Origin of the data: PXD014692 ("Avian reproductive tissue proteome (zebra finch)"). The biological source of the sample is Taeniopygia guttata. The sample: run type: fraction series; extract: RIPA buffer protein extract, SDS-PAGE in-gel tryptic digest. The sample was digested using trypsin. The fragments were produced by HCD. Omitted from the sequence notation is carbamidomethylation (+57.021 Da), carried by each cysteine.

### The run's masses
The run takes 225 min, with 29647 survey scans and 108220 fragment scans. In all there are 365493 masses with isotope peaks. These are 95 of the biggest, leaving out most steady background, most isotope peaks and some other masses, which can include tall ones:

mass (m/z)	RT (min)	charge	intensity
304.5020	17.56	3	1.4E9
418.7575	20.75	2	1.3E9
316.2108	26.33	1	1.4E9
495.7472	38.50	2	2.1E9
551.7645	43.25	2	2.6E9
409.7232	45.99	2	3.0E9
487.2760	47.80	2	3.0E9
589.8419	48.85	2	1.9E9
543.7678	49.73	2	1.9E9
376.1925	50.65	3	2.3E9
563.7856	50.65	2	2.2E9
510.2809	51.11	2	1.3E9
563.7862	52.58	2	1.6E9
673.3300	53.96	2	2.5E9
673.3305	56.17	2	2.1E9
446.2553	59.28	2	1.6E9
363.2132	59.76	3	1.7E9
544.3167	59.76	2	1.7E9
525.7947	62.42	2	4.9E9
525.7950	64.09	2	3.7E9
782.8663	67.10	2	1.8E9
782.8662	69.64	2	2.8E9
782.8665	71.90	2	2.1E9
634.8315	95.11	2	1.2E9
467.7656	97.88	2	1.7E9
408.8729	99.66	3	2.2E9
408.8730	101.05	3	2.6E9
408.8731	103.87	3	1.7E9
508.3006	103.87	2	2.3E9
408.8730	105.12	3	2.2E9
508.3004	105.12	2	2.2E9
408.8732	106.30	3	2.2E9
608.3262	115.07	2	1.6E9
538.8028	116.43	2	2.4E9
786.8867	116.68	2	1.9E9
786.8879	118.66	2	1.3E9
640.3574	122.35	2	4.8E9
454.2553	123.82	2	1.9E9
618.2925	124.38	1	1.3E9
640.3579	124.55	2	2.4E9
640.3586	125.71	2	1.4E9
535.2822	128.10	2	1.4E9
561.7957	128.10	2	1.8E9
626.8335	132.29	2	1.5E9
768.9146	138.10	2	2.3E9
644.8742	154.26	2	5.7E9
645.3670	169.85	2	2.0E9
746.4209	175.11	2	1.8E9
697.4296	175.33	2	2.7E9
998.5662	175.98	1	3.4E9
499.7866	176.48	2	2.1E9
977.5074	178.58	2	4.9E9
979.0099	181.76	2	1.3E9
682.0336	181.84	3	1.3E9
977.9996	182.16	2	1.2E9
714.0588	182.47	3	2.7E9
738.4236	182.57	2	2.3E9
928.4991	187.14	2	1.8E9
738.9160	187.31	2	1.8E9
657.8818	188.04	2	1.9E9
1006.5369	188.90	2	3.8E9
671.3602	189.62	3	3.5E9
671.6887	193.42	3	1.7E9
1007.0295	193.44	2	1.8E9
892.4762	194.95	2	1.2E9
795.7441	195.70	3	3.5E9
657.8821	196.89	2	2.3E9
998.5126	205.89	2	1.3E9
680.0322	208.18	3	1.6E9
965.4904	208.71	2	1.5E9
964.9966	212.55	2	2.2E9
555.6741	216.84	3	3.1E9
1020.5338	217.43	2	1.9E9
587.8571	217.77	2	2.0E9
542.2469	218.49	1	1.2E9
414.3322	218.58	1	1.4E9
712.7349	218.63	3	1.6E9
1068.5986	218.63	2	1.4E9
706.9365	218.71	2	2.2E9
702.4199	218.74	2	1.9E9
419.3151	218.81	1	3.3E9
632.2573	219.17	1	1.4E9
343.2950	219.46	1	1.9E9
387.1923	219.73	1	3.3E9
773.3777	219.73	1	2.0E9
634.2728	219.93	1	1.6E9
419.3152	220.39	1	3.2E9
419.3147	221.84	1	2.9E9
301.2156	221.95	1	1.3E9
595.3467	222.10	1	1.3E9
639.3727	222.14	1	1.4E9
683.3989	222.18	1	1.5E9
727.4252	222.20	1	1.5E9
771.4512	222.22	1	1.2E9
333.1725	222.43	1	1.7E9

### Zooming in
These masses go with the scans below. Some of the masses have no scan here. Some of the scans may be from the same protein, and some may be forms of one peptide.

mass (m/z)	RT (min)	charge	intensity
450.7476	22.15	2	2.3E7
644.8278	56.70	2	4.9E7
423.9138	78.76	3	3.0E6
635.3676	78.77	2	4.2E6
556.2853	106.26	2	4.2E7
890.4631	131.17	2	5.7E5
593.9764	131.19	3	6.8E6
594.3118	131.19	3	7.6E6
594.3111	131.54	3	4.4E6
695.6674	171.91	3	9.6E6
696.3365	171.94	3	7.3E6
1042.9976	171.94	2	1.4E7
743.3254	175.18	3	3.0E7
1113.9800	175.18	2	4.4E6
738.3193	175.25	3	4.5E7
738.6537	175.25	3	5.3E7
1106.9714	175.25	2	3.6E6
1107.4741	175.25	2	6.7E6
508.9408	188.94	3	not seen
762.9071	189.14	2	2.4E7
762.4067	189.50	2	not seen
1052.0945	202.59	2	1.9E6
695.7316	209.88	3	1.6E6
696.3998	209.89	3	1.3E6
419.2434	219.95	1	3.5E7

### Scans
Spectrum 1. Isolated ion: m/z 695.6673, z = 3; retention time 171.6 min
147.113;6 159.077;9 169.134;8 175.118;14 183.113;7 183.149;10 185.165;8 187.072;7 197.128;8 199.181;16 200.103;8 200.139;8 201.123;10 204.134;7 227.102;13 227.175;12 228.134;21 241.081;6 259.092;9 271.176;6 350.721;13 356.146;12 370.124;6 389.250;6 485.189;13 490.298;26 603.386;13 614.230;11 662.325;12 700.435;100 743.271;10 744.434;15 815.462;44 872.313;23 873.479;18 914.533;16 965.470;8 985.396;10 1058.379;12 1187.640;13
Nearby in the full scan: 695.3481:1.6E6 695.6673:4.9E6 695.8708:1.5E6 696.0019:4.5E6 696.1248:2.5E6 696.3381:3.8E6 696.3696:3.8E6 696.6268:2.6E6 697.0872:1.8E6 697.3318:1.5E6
Assignments:
* 159.077 = a2
* 175.118 = y1
* 187.072 = b2
* 227.102 = internal EP
* 241.081 = internal EE-18
* 259.092 = internal EE
* 271.176 = y2-17
* 350.721 = y6^2
* 356.146 = internal EPE
* 389.250 = y3
* 485.189 = internal EPEE
* 490.298 = y4
* 603.386 = y5
* 614.230 = internal PEEEE
* 700.435 = y6
* 743.271 = internal PEEEEE
* 815.462 = y7
* 914.533 = y8
* 1058.379 = b9
Rank 1: GEPEEEEEELVDPLTTLR 0.99
Protein: Putative ubiquinol-cytochrome c reductase hinge protein variant 1 (B5G1D5)
Probably mixed in: GGLAGAAVYVAHDQGLLGSGIEGAEALRK/4 at m/z 695.87, with y1 147.113, b3 228.134, y7 744.434, y8 873.479, y12 1187.640

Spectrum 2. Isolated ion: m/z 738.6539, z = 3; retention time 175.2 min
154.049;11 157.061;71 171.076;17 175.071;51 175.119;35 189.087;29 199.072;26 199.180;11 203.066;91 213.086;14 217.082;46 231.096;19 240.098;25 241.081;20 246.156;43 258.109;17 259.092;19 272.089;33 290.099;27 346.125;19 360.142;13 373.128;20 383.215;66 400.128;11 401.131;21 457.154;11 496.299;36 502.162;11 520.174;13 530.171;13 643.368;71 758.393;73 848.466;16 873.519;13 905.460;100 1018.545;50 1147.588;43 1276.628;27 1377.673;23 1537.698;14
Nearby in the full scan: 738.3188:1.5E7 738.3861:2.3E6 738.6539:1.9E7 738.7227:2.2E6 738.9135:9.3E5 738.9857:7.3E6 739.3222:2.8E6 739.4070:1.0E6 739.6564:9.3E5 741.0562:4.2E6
Assignments:
* 175.071 = a2
* 175.119 = y1
* 189.087 = internal SE-28
* 199.072 = internal SE-18
* 203.066 = b2
* 213.086 = internal TE-18
* 217.082 = internal SE
* 231.096 = internal TE
* 240.098 = internal EQ-18
* 241.081 = internal EE-18
* 246.156 = y2
* 258.109 = internal EQ
* 259.092 = internal EE
* 272.089 = b3-18
* 290.099 = b3
* 346.125 = internal SEE
* 360.142 = internal TEE
* 383.215 = y3
* 401.131 = b4-18
* 496.299 = y4
* 520.174 = internal CTEE
* 530.171 = b5-18
* 643.368 = y5
* 758.393 = y6
* 905.460 = y7
* 1018.545 = y8
* 1147.588 = y9
* 1276.628 = y10
* 1377.673 = y11
* 1537.698 = y12
Rank 1: SDSEEQCTEELFDFLHAR via the M+1 peak 0.99
Protein: a variant or close relative of Putative ubiquinol-cytochrome c reductase hinge protein variant 1 (B5G1D5)

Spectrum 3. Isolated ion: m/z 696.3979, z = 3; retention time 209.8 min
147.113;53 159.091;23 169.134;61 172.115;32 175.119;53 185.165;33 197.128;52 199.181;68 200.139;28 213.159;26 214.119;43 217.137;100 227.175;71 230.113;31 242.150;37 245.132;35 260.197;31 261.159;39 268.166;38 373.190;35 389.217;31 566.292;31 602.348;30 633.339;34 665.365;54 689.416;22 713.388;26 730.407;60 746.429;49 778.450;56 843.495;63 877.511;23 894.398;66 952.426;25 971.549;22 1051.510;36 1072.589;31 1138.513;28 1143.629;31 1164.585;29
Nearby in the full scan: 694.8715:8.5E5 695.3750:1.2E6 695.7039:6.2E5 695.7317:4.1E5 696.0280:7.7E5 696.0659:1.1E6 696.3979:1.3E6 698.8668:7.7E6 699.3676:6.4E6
Assignments:
* 147.113 = y1
* 217.137 = a2
* 245.132 = b2
* 260.197 = y2
* 268.166 = internal PVA
* 373.190 = b3
* 389.217 = internal LQF
* 602.348 = y5
* 633.339 = b5
* 713.388 = y6-17
* 730.407 = y6
* 746.429 = b6
* 971.549 = y8
* 1072.589 = y9
* 1143.629 = y10
Rank 1: MLQFLLPVATQIQQDVIK via the M+2 peak 0.99
Protein: Protein C10 (B5FZA5)

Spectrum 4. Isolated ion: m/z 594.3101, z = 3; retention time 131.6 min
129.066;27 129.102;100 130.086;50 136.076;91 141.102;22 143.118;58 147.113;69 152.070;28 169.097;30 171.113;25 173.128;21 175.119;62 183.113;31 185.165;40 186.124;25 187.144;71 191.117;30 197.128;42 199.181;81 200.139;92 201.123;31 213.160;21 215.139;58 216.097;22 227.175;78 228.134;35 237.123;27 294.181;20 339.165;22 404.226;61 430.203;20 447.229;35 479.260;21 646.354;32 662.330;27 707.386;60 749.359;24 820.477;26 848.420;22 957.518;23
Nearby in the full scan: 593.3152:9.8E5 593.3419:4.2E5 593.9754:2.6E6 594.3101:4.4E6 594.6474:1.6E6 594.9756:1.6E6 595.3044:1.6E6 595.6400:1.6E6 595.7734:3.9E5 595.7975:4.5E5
Assignments:
* 175.119 = y1
* 200.139 = a2
* 228.134 = b2
* 339.165 = b3-18
* 430.203 = y4-17
* 447.229 = y4
* 479.260 = y8^2
* 646.354 = y11-17^2
* 707.386 = y6
* 820.477 = y7
* 957.518 = y8
Rank 1: NLEDHTIHLLFSANR via the M+1 peak 0.90
Protein: dTMP kinase (DTYMK, A0A674GK06)

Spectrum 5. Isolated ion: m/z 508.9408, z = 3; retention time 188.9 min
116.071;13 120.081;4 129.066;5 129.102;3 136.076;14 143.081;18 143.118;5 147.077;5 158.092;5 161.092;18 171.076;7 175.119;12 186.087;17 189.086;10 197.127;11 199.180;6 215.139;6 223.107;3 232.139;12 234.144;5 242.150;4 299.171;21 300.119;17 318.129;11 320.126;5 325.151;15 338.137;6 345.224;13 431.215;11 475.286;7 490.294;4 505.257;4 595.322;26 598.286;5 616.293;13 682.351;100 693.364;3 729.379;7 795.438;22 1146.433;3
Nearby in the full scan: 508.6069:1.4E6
Assignments:
* 136.076 = Imm-Y
* 158.092 = y1-17
* 161.092 = a2
* 171.076 = b2-18
* 175.119 = y1
* 186.087 = internal GQ
* 189.086 = b2
* 232.139 = y2
* 242.150 = internal QL
* 299.171 = internal IGQ
* 300.119 = b3-18
* 318.129 = b3
* 320.126 = internal SSY-18
* 338.137 = internal SSY
* 345.224 = y3
* 431.215 = b4
* 595.322 = y5
* 598.286 = b6-18
* 616.293 = b6
* 682.351 = y6
* 729.379 = b7
* 795.438 = y7
Rank 1: STEIGQLISSYLGR via the M+1 peak 0.99
Protein: dTMP kinase (DTYMK, A0A674GK06)

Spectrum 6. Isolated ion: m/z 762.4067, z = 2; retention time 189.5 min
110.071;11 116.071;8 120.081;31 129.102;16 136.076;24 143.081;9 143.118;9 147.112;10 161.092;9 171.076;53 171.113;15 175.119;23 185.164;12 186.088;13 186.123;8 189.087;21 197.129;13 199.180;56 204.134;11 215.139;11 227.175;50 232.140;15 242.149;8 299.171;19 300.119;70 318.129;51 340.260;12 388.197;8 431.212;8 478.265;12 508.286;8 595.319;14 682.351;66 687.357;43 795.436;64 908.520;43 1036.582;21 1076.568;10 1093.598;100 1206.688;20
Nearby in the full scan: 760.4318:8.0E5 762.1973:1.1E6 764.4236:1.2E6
Assignments:
* 136.076 = Imm-Y
* 143.118 = internal IG-28
* 161.092 = a2
* 171.076 = b2-18
* 171.113 = internal IG
* 175.119 = y1
* 186.088 = internal GQ
* 189.087 = b2
* 199.180 = internal LI-28
* 227.175 = internal LI
* 232.140 = y2
* 242.149 = internal QL
* 299.171 = internal IGQ
* 300.119 = b3-18
* 318.129 = b3
* 431.212 = b4
* 508.286 = y4
* 595.319 = y5
* 682.351 = y6
* 795.436 = y7
* 908.520 = y8
* 1036.582 = y9
* 1076.568 = y10-17
* 1093.598 = y10
* 1206.688 = y11
Rank 1: STEIGQLISSYLGR 0.99
Protein: dTMP kinase (DTYMK, A0A674GK06)

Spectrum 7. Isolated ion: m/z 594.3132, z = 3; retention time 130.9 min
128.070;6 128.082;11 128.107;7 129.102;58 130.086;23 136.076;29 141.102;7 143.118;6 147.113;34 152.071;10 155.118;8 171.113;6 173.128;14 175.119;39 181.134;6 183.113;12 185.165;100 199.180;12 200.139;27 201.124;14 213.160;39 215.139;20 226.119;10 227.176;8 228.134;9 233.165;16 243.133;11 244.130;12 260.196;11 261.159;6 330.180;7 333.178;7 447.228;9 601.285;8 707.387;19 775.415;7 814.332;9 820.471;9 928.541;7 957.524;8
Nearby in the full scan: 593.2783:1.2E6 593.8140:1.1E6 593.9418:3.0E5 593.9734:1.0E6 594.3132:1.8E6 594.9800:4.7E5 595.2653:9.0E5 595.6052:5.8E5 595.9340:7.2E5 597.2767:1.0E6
Assignments:
* 175.119 = y1
* 200.139 = a2
* 228.134 = b2
* 447.228 = y4
* 707.387 = y6
* 820.471 = y7
* 957.524 = y8
Rank 1: NLEDHTIHLLFSANR via the M+1 peak 0.85
Protein: dTMP kinase (DTYMK, A0A674GK06)

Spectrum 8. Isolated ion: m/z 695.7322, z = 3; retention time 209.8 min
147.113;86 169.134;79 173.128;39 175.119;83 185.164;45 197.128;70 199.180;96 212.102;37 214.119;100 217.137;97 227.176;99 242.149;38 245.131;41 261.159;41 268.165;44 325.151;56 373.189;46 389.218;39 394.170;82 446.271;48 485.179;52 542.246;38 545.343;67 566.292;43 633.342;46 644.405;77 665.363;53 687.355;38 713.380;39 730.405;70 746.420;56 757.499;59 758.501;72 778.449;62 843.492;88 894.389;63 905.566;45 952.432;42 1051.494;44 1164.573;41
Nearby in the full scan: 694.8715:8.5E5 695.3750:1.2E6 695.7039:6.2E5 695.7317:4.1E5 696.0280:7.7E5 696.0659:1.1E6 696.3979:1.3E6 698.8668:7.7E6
Assignments:
* 147.113 = y1
* 217.137 = a2
* 245.131 = b2
* 268.165 = internal PVA
* 373.189 = b3
* 389.218 = internal LQF
* 633.342 = b5
* 713.380 = y6-17
* 730.405 = y6
* 746.420 = b6
Rank 1: MLQFLLPVATQIQQDVIK 0.90
Protein: Protein C10 (B5FZA5)

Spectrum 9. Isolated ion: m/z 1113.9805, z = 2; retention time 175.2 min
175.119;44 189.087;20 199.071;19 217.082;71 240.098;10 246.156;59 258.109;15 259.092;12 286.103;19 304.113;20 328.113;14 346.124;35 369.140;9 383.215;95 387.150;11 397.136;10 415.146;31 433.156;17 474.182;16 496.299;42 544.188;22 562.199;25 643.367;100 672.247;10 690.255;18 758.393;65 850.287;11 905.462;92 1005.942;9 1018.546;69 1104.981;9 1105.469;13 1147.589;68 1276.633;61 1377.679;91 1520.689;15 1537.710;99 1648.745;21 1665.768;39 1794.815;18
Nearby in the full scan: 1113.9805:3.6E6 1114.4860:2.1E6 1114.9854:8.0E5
Assignments:
* 175.119 = y1
* 189.087 = a2
* 199.071 = b2-18
* 217.082 = b2
* 240.098 = internal EQ-18
* 246.156 = y2
* 258.109 = internal EQ
* 259.092 = internal EE
* 286.103 = b3-18
* 304.113 = b3
* 328.113 = internal ESE-18
* 346.124 = internal ESE
* 369.140 = internal EEQ-18
* 383.215 = y3
* 387.150 = internal EEQ
* 415.146 = b4-18
* 433.156 = b4
* 474.182 = internal SEEQ
* 496.299 = y4
* 544.188 = b5-18
* 562.199 = b5
* 643.367 = y5
* 672.247 = b6-18
* 690.255 = b6
* 758.393 = y6
* 850.287 = b7
* 905.462 = y7
* 1005.942 = y16^2
* 1018.546 = y8
* 1104.981 = prec-18^2
* 1105.469 = prec-17^2
* 1147.589 = y9
* 1276.633 = y10
* 1377.679 = y11
* 1520.689 = y12-17
* 1537.710 = y12
* 1648.745 = y13-17
* 1665.768 = y13
* 1794.815 = y14
Rank 1: SESEEQCTEELFDFLHAR 0.99
Protein: Putative ubiquinol-cytochrome c reductase hinge protein variant 1 (B5G1D5)

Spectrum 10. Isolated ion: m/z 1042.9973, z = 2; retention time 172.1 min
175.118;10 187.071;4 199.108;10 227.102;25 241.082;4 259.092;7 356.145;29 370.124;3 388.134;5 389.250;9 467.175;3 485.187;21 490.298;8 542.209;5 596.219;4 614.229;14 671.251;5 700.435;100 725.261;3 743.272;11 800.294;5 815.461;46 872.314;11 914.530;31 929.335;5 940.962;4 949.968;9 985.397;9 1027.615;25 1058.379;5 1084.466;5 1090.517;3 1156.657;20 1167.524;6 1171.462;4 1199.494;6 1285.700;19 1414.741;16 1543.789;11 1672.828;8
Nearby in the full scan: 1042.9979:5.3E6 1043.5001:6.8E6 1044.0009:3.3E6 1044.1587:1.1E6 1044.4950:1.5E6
Same neutral mass as scan 1, at another charge and at about the same time. Shared peaks include that scan's b2, b9, y1, y3, y4, y6, y7 and y8.
Assignments:
* 175.118 = y1
* 187.071 = b2
* 199.108 = internal EP-28
* 227.102 = internal EP
* 241.082 = internal EE-18
* 259.092 = internal EE
* 356.145 = internal EPE
* 370.124 = internal EEE-18
* 388.134 = internal EEE
* 389.250 = y3
* 485.187 = internal EPEE
* 490.298 = y4
* 542.209 = b5
* 614.229 = internal PEEEE
* 671.251 = b6
* 700.435 = y6
* 743.272 = internal PEEEEE
* 800.294 = b7
* 815.461 = y7
* 914.530 = y8
* 929.335 = b8
* 940.962 = y16-18^2
* 949.968 = y16^2
* 1027.615 = y9
* 1058.379 = b9
* 1156.657 = y10
* 1171.462 = b10
* 1285.700 = y11
* 1414.741 = y12
* 1543.789 = y13
* 1672.828 = y14
Rank 1: GEPEEEEEELVDPLTTLR 0.99
Protein: Putative ubiquinol-cytochrome c reductase hinge protein variant 1 (B5G1D5)

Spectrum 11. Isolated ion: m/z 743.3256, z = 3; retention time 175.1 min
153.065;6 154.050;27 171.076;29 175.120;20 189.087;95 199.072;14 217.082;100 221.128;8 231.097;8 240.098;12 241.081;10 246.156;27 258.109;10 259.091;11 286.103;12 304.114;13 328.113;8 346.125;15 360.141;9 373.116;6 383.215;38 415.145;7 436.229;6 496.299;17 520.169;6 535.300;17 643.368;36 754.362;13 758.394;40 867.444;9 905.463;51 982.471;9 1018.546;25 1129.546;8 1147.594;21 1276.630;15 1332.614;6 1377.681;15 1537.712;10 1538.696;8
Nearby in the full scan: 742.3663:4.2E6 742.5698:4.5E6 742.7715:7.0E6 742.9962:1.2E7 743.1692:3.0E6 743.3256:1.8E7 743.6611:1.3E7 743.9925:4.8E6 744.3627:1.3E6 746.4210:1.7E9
Assignments:
* 175.120 = y1
* 189.087 = a2
* 199.072 = b2-18
* 217.082 = b2
* 231.097 = internal TE
* 240.098 = internal EQ-18
* 241.081 = internal EE-18
* 246.156 = y2
* 258.109 = internal EQ
* 259.091 = internal EE
* 286.103 = b3-18
* 304.114 = b3
* 328.113 = internal ESE-18
* 346.125 = internal ESE
* 360.141 = internal TEE
* 383.215 = y3
* 415.145 = b4-18
* 496.299 = y4
* 520.169 = internal CTEE
* 643.368 = y5
* 758.394 = y6
* 905.463 = y7
* 1018.546 = y8
* 1147.594 = y9
* 1276.630 = y10
* 1377.681 = y11
* 1537.712 = y12
Rank 1: SESEEQCTEELFDFLHAR via the M+1 peak 0.99
Protein: Putative ubiquinol-cytochrome c reductase hinge protein variant 1 (B5G1D5)

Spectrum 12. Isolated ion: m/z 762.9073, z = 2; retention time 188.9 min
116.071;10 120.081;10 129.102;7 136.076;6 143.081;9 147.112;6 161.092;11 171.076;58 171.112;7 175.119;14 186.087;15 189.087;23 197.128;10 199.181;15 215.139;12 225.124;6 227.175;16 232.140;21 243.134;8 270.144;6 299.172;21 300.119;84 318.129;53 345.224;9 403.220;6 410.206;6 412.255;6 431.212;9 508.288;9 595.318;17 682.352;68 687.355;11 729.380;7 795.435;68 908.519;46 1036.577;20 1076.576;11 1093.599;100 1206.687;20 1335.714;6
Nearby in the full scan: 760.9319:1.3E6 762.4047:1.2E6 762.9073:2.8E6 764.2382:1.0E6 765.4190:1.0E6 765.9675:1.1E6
Assignments:
* 136.076 = Imm-Y
* 161.092 = a2
* 171.076 = b2-18
* 171.112 = internal IG
* 175.119 = y1
* 186.087 = internal GQ
* 189.087 = b2
* 199.181 = internal LI-28
* 215.139 = internal EI-28
* 225.124 = internal EI-18
* 227.175 = internal LI
* 232.140 = y2
* 243.134 = internal EI
* 299.172 = internal IGQ
* 300.119 = b3-18
* 318.129 = b3
* 345.224 = y3
* 403.220 = a4
* 412.255 = internal IGQL
* 431.212 = b4
* 508.288 = y4
* 595.318 = y5
* 682.352 = y6
* 729.380 = b7
* 795.435 = y7
* 908.519 = y8
* 1036.577 = y9
* 1076.576 = y10-17
* 1093.599 = y10
* 1206.687 = y11
* 1335.714 = y12
Rank 1: STEIGQLISSYLGR via the M+1 peak 0.99
Protein: dTMP kinase (DTYMK, A0A674GK06)

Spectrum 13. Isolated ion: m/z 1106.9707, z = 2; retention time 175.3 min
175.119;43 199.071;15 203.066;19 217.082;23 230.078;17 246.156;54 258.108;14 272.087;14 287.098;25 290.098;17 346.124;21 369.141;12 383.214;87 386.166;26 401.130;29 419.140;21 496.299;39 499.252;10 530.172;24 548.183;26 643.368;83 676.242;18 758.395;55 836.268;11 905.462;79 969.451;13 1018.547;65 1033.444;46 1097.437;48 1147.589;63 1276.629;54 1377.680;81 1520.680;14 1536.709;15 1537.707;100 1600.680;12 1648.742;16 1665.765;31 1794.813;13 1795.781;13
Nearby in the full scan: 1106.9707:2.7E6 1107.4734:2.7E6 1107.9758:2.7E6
Assignments:
* 175.119 = y1
* 199.071 = internal SE-18
* 203.066 = b2
* 217.082 = internal SE
* 246.156 = y2
* 258.108 = internal EQ
* 272.087 = b3-18
* 290.098 = b3
* 346.124 = internal SEE
* 383.214 = y3
* 401.130 = b4-18
* 419.140 = b4
* 496.299 = y4
* 530.172 = b5-18
* 548.183 = b5
* 643.368 = y5
* 676.242 = b6
* 758.395 = y6
* 836.268 = b7
* 905.462 = y7
* 1018.547 = y8
* 1147.589 = y9
* 1276.629 = y10
* 1377.680 = y11
* 1520.680 = y12-17
* 1537.707 = y12
* 1648.742 = y13-17
* 1665.765 = y13
* 1794.813 = y14
Rank 1: SDSEEQCTEELFDFLHAR 0.99
Protein: a variant or close relative of Putative ubiquinol-cytochrome c reductase hinge protein variant 1 (B5G1D5)

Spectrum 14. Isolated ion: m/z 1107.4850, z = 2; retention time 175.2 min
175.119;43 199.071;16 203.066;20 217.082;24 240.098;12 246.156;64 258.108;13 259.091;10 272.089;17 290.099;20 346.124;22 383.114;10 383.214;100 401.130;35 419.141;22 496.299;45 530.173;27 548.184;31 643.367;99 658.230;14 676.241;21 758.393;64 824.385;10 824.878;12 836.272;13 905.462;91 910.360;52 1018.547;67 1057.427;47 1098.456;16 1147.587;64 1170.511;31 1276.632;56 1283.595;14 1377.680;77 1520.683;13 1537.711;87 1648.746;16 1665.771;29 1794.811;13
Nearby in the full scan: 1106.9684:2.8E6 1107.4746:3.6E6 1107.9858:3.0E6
Assignments:
* 175.119 = y1
* 199.071 = internal SE-18
* 203.066 = b2
* 217.082 = internal SE
* 240.098 = internal EQ-18
* 246.156 = y2
* 258.108 = internal EQ
* 259.091 = internal EE
* 272.089 = b3-18
* 290.099 = b3
* 346.124 = internal SEE
* 383.214 = y3
* 401.130 = b4-18
* 419.141 = b4
* 496.299 = y4
* 530.173 = b5-18
* 548.184 = b5
* 643.367 = y5
* 658.230 = b6-18
* 676.241 = b6
* 758.393 = y6
* 824.385 = y13-18^2
* 824.878 = y13-17^2
* 836.272 = b7
* 905.462 = y7
* 1018.547 = y8
* 1098.456 = prec-17^2
* 1147.587 = y9
* 1276.632 = y10
* 1377.680 = y11
* 1520.683 = y12-17
* 1537.711 = y12
* 1648.746 = y13-17
* 1665.771 = y13
* 1794.811 = y14
Rank 1: SDSEEQCTEELFDFLHAR via the M+1 peak 0.99
Protein: a variant or close relative of Putative ubiquinol-cytochrome c reductase hinge protein variant 1 (B5G1D5)

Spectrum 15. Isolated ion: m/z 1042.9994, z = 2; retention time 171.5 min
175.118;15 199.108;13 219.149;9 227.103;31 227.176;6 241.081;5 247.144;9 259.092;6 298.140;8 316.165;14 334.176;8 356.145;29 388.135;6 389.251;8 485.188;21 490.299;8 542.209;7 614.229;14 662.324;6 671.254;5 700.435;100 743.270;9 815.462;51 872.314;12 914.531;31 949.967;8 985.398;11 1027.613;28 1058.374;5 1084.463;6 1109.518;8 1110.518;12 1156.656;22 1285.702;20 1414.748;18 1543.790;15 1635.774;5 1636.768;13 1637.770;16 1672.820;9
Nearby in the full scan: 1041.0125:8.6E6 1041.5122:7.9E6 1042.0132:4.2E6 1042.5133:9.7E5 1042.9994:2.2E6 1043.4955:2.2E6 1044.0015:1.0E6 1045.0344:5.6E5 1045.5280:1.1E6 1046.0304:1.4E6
The same neutral mass as scan 1, at another charge and at about the same time. Shared peaks include scan 1's b9, y1, y3, y4, y6, y7 and y8.
Assignments:
* 175.118 = y1
* 199.108 = internal EP-28
* 227.103 = internal EP
* 241.081 = internal EE-18
* 259.092 = internal EE
* 356.145 = internal EPE
* 388.135 = internal EEE
* 389.251 = y3
* 485.188 = internal EPEE
* 490.299 = y4
* 542.209 = b5
* 614.229 = internal PEEEE
* 671.254 = b6
* 700.435 = y6
* 743.270 = internal PEEEEE
* 815.462 = y7
* 914.531 = y8
* 949.967 = y16^2
* 1027.613 = y9
* 1058.374 = b9
* 1156.656 = y10
* 1285.702 = y11
* 1414.748 = y12
* 1543.790 = y13
* 1672.820 = y14
Rank 1: GEPEEEEEELVDPLTTLR 0.99
Protein: Putative ubiquinol-cytochrome c reductase hinge protein variant 1 (B5G1D5)

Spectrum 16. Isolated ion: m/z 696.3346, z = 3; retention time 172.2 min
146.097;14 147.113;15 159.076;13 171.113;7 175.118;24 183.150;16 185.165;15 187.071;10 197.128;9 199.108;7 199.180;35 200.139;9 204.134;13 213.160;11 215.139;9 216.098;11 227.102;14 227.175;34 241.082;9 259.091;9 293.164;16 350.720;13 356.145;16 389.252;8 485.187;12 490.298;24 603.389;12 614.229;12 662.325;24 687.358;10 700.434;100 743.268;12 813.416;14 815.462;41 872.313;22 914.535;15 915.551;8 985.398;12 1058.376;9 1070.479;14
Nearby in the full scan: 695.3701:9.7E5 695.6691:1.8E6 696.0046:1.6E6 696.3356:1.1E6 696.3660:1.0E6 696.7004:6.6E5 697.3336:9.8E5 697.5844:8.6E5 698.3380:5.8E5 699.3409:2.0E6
Assignments:
* 159.076 = a2
* 175.118 = y1
* 187.071 = b2
* 350.720 = y6^2
* 356.145 = internal EPE
* 389.252 = y3
* 485.187 = internal EPEE
* 490.298 = y4
* 603.389 = y5
* 614.229 = internal PEEEE
* 700.434 = y6
* 743.268 = internal PEEEEE
* 815.462 = y7
* 914.535 = y8
* 1058.376 = b9
Rank 1: GEPEEEEEELVDPLTTLR via the M+2 peak 0.99
Protein: Putative ubiquinol-cytochrome c reductase hinge protein variant 1 (B5G1D5)

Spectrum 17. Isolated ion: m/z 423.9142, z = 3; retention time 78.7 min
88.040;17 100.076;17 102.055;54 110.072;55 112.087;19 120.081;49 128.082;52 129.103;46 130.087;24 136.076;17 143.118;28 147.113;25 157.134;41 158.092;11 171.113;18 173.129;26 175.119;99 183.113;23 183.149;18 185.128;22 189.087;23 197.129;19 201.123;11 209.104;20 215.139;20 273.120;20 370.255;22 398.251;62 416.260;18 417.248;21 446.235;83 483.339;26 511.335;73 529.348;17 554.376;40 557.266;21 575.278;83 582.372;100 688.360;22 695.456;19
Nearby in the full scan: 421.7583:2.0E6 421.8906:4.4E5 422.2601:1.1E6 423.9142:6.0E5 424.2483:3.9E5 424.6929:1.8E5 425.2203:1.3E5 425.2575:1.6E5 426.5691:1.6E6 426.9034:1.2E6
Assignments:
* 88.040 = Imm-D
* 102.055 = Imm-E
* 112.087 = Imm-R-17
* 157.134 = internal AL-28
* 158.092 = y1-17
* 175.119 = y1
* 185.128 = internal AL
* 273.120 = y2-17
* 370.255 = a4
* 398.251 = b4
* 446.235 = y4
* 483.339 = a5
* 511.335 = b5
* 554.376 = a6
* 557.266 = y5-18
* 575.278 = y5
* 582.372 = b6
* 688.360 = y6
* 695.456 = b7
Rank 1: RGALIALEGVDR 0.99
Protein: dTMP kinase (DTYMK, A0A674GK06)

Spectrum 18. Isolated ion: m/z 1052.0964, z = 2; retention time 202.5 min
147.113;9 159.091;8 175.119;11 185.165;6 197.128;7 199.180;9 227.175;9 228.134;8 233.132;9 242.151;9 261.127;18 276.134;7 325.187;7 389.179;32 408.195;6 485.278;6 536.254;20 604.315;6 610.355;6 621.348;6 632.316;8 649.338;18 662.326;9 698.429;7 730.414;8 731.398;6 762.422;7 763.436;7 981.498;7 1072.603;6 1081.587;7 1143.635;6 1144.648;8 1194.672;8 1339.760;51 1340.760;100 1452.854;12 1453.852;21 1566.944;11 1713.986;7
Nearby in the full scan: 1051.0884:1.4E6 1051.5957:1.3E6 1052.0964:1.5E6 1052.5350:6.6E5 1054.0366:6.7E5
Assignments:
* 147.113 = y1
* 197.128 = b2-64
* 233.132 = a2
* 261.127 = b2
* 325.187 = b3-64
* 536.254 = b4
* 610.355 = internal PVATQI
* 632.316 = b5-17
* 649.338 = b5
* 730.414 = y6
* 762.422 = b6
* 1072.603 = y9
* 1143.635 = y10
* 1339.760 = y12
* 1340.760 = y12+i
* 1452.854 = y13
* 1453.852 = y13+i
Rank 1: M(ox)LQFLLPVATQIQQDVIK via the M+2 peak 0.99
Protein: Protein C10 (B5FZA5)

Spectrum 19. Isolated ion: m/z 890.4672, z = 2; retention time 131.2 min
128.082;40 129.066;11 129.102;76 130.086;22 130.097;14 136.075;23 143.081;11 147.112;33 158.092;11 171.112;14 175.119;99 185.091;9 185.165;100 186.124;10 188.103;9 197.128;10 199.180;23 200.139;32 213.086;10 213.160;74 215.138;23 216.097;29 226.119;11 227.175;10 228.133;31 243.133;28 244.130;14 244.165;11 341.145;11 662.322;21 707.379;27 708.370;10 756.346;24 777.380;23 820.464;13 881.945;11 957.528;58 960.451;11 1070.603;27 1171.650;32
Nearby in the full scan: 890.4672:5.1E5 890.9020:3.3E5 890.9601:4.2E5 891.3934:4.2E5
Assignments:
* 158.092 = y1-17
* 175.119 = y1
* 200.139 = a2
* 228.133 = b2
* 707.379 = y6
* 820.464 = y7
* 881.945 = prec-17^2
* 957.528 = y8
* 960.451 = b8
* 1070.603 = y9
* 1171.650 = y10
Rank 1: NLEDHTIHLLFSANR 0.90
Protein: dTMP kinase (DTYMK, A0A674GK06)

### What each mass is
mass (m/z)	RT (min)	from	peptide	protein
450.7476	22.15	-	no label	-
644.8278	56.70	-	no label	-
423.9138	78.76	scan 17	RGALIALEGVDR	DTYMK
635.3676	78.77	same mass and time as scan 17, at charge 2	RGALIALEGVDR	DTYMK
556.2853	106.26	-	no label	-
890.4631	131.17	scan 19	NLEDHTIHLLFSANR	DTYMK
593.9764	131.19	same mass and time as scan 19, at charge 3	NLEDHTIHLLFSANR	DTYMK
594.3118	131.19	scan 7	NLEDHTIHLLFSANR via the M+1 peak	DTYMK
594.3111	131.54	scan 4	NLEDHTIHLLFSANR via the M+1 peak	DTYMK
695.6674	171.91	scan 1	GEPEEEEEELVDPLTTLR	Putative ubiquinol-cytochrome c reductase hinge protein variant 1 (B5G1D5)
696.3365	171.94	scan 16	GEPEEEEEELVDPLTTLR via the M+2 peak	Putative ubiquinol-cytochrome c reductase hinge protein variant 1 (B5G1D5)
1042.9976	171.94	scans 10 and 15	GEPEEEEEELVDPLTTLR	Putative ubiquinol-cytochrome c reductase hinge protein variant 1 (B5G1D5)
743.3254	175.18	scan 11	SESEEQCTEELFDFLHAR via the M+1 peak	Putative ubiquinol-cytochrome c reductase hinge protein variant 1 (B5G1D5)
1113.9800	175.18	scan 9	SESEEQCTEELFDFLHAR	Putative ubiquinol-cytochrome c reductase hinge protein variant 1 (B5G1D5)
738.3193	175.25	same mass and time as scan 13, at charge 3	SDSEEQCTEELFDFLHAR	a variant or close relative of Putative ubiquinol-cytochrome c reductase hinge protein variant 1 (B5G1D5)
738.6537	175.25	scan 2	SDSEEQCTEELFDFLHAR via the M+1 peak	a variant or close relative of Putative ubiquinol-cytochrome c reductase hinge protein variant 1 (B5G1D5)
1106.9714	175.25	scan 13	SDSEEQCTEELFDFLHAR	a variant or close relative of Putative ubiquinol-cytochrome c reductase hinge protein variant 1 (B5G1D5)
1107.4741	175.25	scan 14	SDSEEQCTEELFDFLHAR via the M+1 peak	a variant or close relative of Putative ubiquinol-cytochrome c reductase hinge protein variant 1 (B5G1D5)
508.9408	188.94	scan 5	STEIGQLISSYLGR via the M+1 peak	DTYMK
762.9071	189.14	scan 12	STEIGQLISSYLGR via the M+1 peak	DTYMK
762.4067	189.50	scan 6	STEIGQLISSYLGR	DTYMK
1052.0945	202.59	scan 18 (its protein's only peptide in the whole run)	M(ox)LQFLLPVATQIQQDVIK via the M+2 peak	Protein C10 (B5FZA5) (rests on one peptide)
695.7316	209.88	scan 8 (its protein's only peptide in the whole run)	MLQFLLPVATQIQQDVIK	Protein C10 (B5FZA5) (rests on one peptide)
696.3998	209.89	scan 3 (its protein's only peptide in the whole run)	MLQFLLPVATQIQQDVIK via the M+2 peak	Protein C10 (B5FZA5) (rests on one peptide)
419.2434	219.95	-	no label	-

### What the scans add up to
- Scans 1, 2, 9, 10, 11, 13, 14, 15 and 16: 3 peptides of Putative ubiquinol-cytochrome c reductase hinge protein variant 1 (B5G1D5) or of its close relatives.
- Scans 4, 5, 6, 7, 12, 17 and 19: 3 peptides of dTMP kinase (DTYMK, A0A674GK06). These scans cover residues 5-16, 46-59 and 62-76 of its 228 residues.